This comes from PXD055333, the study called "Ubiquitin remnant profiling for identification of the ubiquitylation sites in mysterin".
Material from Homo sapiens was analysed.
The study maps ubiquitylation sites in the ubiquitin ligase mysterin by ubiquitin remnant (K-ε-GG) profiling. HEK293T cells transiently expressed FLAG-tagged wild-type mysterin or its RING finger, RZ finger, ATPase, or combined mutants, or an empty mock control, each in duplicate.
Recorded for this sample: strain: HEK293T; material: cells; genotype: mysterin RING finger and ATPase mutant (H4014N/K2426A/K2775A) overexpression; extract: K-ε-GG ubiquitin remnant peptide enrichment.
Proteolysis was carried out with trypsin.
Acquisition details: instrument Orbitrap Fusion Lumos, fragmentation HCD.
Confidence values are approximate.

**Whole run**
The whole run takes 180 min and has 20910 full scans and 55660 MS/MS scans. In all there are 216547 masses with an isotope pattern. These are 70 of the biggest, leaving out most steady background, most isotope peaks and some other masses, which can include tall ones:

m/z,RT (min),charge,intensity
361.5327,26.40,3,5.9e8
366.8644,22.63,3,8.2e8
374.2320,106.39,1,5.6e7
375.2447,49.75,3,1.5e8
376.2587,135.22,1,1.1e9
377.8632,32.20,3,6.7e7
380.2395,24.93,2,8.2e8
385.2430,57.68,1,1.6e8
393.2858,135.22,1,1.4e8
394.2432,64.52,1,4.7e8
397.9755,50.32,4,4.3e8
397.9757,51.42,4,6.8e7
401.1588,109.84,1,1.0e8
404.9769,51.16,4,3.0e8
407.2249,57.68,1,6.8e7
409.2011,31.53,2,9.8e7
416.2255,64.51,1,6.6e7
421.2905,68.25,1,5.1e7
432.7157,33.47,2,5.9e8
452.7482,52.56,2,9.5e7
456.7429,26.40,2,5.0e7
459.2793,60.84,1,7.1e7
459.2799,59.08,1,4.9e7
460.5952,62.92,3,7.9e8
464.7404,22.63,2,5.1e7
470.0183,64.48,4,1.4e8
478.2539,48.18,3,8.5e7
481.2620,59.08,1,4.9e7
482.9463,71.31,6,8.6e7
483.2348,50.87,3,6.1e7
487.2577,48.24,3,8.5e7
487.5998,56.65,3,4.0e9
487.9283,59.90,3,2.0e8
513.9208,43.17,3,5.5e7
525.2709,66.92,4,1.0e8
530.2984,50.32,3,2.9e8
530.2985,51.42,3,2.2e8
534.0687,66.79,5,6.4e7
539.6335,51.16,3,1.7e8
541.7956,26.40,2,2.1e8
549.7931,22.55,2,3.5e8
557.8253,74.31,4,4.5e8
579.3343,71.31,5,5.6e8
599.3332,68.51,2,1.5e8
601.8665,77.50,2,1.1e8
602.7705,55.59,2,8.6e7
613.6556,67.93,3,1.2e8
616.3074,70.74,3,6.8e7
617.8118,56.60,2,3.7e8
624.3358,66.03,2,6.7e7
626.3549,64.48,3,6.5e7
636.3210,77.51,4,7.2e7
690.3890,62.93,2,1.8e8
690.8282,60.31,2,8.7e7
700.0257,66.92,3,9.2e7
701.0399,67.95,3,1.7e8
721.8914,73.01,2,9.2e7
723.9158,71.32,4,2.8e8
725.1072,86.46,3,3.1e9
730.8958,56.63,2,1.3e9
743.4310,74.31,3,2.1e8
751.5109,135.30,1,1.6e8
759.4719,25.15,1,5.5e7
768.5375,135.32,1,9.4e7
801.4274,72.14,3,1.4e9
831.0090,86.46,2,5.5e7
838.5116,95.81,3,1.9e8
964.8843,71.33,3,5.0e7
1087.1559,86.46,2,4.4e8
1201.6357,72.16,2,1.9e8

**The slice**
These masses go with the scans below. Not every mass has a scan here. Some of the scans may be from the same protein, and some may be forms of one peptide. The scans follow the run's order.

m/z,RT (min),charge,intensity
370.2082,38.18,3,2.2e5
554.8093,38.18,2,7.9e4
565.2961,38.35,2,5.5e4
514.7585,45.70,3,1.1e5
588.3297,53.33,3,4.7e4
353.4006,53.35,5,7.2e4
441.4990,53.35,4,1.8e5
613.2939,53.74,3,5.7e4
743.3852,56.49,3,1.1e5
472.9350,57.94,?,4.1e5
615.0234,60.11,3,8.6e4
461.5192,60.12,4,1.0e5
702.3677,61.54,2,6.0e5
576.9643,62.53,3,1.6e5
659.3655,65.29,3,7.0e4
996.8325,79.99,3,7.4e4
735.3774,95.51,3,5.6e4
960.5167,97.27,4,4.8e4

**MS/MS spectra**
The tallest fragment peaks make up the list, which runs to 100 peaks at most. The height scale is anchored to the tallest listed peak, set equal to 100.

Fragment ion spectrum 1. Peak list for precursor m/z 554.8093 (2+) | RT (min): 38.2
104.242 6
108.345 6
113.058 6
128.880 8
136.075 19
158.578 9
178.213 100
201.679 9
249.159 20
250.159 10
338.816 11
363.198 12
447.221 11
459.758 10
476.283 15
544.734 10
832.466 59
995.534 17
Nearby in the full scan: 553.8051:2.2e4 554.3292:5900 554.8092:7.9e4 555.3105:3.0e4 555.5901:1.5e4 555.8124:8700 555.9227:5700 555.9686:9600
Rank 1: LYNK[GG]ITSR (confidence 99%)
Ion assignments:
136.075,immonium Y
249.159,a2
363.198,y3
476.283,y4
832.466,y6
995.534,y7

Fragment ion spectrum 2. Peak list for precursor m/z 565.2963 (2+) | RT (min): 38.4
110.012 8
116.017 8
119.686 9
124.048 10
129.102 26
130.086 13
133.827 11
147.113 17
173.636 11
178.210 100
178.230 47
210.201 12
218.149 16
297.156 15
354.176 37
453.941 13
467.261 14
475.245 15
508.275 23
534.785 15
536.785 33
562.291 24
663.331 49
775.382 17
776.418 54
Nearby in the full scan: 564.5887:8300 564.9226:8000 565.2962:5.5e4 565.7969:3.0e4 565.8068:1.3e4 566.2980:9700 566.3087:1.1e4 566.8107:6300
Rank 1: [Gln->pyro-Glu]-QK[GG]LTSEGAAK (confidence 99%)
Ion assignments:
129.102,y1-18
130.086,y1-17
147.113,y1
218.149,y2
354.176,b2
467.261,b3
475.245,y5
562.291,y6
663.331,y7
776.418,y8

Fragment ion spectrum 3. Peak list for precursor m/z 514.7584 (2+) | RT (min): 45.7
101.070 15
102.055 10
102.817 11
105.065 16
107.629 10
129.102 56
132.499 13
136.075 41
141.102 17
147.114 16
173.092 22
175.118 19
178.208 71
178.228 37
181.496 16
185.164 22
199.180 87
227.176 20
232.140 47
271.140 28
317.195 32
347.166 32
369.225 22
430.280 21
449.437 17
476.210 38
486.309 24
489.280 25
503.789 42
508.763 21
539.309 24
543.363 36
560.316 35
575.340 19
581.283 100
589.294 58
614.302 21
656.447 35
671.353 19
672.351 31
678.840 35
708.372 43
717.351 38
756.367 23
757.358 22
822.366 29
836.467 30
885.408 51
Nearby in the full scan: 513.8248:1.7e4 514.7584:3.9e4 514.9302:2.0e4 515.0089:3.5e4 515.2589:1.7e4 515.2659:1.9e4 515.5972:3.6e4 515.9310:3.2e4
Rank 1: unassigned

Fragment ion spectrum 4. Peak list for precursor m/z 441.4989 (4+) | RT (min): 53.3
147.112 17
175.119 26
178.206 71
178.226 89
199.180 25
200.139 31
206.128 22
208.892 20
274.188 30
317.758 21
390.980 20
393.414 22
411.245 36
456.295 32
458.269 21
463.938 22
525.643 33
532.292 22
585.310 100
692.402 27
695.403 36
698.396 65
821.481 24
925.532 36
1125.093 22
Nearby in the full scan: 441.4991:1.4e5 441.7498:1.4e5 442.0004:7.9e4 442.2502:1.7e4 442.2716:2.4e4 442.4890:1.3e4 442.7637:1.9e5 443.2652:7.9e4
Rank 1: MK[GG]LLTHNLLSSHVR (confidence 99%)
Ion assignments:
175.119,y1
206.128,y3^2
274.188,y2
411.245,y3
463.938,y12^3
585.310,y5
695.403,y12^2
698.396,y6
925.532,y8

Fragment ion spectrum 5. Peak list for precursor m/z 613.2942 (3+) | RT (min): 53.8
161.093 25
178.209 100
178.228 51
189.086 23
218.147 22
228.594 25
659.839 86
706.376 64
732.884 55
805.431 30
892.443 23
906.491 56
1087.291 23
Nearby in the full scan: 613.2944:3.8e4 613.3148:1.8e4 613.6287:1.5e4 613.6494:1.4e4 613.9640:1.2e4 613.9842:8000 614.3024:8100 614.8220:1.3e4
Rank 1: TTDMAPSK[GG]ETEMALAK (confidence 60%)
Ion assignments:
218.147,y2
659.839,y11^2
892.443,y8

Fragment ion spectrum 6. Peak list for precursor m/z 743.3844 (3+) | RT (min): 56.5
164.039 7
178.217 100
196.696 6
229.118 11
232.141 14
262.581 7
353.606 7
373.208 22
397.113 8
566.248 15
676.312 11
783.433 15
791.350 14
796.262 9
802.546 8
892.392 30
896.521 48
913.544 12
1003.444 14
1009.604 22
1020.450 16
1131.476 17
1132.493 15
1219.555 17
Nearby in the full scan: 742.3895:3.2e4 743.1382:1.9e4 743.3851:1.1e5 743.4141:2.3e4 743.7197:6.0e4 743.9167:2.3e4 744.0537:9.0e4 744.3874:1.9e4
Rank 1: LGPK[GG]SSVLIAQQTDTSDPEK (confidence 90%)
Ion assignments:
373.208,y3
566.248,y10-17^2
676.312,y6
783.433,b7
791.350,y7
892.392,y8
896.521,b8
1009.604,b9
1020.450,y9
1131.476,y10-17
1219.555,y11

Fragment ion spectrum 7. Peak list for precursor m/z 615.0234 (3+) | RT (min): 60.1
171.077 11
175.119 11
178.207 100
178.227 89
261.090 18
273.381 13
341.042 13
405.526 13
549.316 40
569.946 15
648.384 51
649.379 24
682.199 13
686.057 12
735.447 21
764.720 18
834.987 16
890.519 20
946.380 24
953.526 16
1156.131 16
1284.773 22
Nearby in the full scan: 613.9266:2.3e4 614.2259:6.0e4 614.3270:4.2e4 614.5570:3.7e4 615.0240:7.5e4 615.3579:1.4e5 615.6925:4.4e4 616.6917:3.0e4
Rank 1: SSAQGKPLALK[GG]VFVAGR (confidence 90%)
Ion assignments:
175.119,y1
549.316,y5
648.384,y6
735.447,y13^2
834.987,b16^2
890.519,y7
953.526,b10
1284.773,y11

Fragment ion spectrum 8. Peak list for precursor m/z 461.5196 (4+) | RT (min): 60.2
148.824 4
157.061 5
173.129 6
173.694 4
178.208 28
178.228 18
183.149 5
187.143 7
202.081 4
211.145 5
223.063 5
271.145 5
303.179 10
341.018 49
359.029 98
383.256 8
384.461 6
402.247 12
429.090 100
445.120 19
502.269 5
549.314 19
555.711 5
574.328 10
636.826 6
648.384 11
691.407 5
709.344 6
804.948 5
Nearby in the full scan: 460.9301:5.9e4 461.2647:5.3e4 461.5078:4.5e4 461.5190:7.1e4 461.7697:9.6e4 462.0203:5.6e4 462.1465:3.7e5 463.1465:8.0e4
Rank 1: SSAQGKPLALK[GG]VFVAGR (confidence 45%) / SSAQGK[GG]PLALKVFVAGR (confidence 45%)
Ion assignments for the leading candidate:
157.061,b2-18
271.145,b6-18^2
303.179,y3
402.247,y4
549.314,y5
648.384,y6

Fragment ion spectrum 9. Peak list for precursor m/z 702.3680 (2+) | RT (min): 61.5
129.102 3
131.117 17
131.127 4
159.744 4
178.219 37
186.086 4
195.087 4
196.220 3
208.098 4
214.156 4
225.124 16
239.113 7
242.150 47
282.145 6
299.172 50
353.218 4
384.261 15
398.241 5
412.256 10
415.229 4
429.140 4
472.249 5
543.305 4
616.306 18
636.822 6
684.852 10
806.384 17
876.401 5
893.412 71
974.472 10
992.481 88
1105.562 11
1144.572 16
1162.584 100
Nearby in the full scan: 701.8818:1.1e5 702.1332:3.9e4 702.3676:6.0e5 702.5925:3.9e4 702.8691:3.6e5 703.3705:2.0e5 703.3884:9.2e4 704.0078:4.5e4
Rank 1: unidentified

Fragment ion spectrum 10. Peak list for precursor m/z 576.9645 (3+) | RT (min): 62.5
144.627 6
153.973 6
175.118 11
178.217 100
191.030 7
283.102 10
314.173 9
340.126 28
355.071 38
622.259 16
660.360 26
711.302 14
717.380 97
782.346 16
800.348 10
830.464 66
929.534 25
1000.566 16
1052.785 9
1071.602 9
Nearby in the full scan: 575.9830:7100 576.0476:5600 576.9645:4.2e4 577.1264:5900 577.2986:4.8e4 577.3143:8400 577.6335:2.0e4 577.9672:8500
Rank 1: EGGGGAGTAAAVLGGWK[GG]R (confidence 90%)
Ion assignments:
175.118,y1
283.102,b4-18
340.126,b5-18
660.360,y4
711.302,b10-18
717.380,y5
782.346,b11-18
800.348,b11
830.464,y6
929.534,y7
1000.566,y8
1071.602,y9

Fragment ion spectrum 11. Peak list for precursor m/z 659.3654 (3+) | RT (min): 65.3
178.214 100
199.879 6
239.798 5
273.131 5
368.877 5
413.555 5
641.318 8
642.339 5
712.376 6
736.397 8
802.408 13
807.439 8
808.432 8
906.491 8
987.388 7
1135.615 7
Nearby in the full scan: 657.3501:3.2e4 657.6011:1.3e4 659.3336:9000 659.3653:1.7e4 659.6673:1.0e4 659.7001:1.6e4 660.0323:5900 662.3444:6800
Rank 1: LAETLAK[GG]TQVAGGQLSFK (confidence 60%)
Ion assignments:
736.397,y7
807.439,y8
906.491,y9
1135.615,y11

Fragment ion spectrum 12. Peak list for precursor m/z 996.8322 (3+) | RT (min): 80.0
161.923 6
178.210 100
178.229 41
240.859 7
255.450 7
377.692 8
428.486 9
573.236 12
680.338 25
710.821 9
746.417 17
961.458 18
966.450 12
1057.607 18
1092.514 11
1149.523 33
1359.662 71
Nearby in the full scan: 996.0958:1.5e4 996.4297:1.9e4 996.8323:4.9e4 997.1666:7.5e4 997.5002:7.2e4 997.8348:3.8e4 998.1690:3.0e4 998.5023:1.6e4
Rank 1: IYK[GG]VGAPTIPDSC[Carbamidomethyl]LPLGMSQEDNQLK (confidence 60%)
Ion assignments:
573.236,PDSC[Carbamidomethyl]L internal
680.338,y12^2
746.417,b6
961.458,y8
966.450,y17^2
1057.607,b9
1092.514,y9
1149.523,y10
1359.662,y12

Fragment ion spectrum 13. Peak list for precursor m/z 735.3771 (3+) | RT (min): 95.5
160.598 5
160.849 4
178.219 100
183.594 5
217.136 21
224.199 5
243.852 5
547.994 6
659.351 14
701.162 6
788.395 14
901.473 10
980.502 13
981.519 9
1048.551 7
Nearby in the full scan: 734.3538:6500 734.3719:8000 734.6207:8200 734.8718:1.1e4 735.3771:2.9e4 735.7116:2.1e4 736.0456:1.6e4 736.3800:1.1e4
Rank 1: MIPK[GG]VEWSAFLEAADNLR (confidence 90%)
Ion assignments:
217.136,a2
659.351,y6
788.395,y7
901.473,y8
980.502,y16^2
1048.551,y9

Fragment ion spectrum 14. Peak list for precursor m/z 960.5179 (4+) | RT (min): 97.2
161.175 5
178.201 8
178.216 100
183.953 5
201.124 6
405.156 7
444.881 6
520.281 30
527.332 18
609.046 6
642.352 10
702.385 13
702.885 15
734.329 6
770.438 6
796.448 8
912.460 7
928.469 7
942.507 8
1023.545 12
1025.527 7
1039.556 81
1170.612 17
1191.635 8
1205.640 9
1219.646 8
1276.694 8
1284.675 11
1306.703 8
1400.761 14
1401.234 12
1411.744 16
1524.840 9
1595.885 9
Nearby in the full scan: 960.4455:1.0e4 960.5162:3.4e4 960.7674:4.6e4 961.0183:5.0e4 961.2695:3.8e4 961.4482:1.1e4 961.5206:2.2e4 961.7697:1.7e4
Rank 1: DLPALRDELFLQLAK[GG]QTSGPAGPPGLPATQDPAALR (confidence 90%)
Ion assignments:
201.124,a2
520.281,y10^2
527.332,y5
642.352,y6
702.385,y14^2
702.885,y14^2 M+1
928.469,y20-18^2
942.507,y9
1023.545,b9
1039.556,y10
1170.612,b10
1191.635,y12-18
1205.640,y24-18^2
1306.703,y13
1400.761,b26^2
1411.744,b12
1524.840,b13
1595.885,b14

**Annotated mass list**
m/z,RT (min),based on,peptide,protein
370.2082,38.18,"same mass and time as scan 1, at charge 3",LYNK[GG]ITSR,CLP1
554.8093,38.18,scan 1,LYNK[GG]ITSR,CLP1
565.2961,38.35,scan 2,[Gln->pyro-Glu]-QK[GG]LTSEGAAK,CENPV
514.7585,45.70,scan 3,unknown,-
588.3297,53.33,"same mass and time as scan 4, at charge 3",MK[GG]LLTHNLLSSHVR,TRMT112
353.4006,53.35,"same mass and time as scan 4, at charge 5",MK[GG]LLTHNLLSSHVR,TRMT112
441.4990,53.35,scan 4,MK[GG]LLTHNLLSSHVR,TRMT112
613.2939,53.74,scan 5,TTDMAPSK[GG]ETEMALAK (uncertain),"MAP4, if the peptide is right"
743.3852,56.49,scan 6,LGPK[GG]SSVLIAQQTDTSDPEK,RANGAP1
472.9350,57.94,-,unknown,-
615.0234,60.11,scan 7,SSAQGKPLALK[GG]VFVAGR,RANGAP1
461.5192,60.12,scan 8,SSAQGKPLALK[GG]VFVAGR (site uncertain),RANGAP1
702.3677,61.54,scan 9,unknown,-
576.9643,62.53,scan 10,EGGGGAGTAAAVLGGWK[GG]R,PLEKHH3
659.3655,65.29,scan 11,LAETLAK[GG]TQVAGGQLSFK (uncertain),"RANGAP1, if the peptide is right"
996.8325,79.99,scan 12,IYK[GG]VGAPTIPDSC[Carbamidomethyl]LPLGMSQEDNQLK (uncertain),"CLP1, if the peptide is right"
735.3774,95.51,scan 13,MIPK[GG]VEWSAFLEAADNLR,TRMT112
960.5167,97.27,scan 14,DLPALRDELFLQLAK[GG]QTSGPAGPPGLPATQDPAALR,PLEKHH3

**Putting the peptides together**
- Scans 4 and 13: 2 peptides of Multifunctional methyltransferase subunit TRM112-like protein (TRMT112, Q9UI30). These scans cover residues 1-14 and 45-62 of its 125 residues.
- Scans 6, 7 and 8: 2 peptides of Ran GTPase-activating protein 1 (RANGAP1, P46060). These scans cover residues 173-189 and 449-468 of its 587 residues. Scan 11 may belong here too.
- Scans 10 and 14: 2 peptides of Pleckstrin homology domain-containing family H member 3 (PLEKHH3, Q7Z736). These scans cover residues 296-331 and 619-636 of its 793 residues.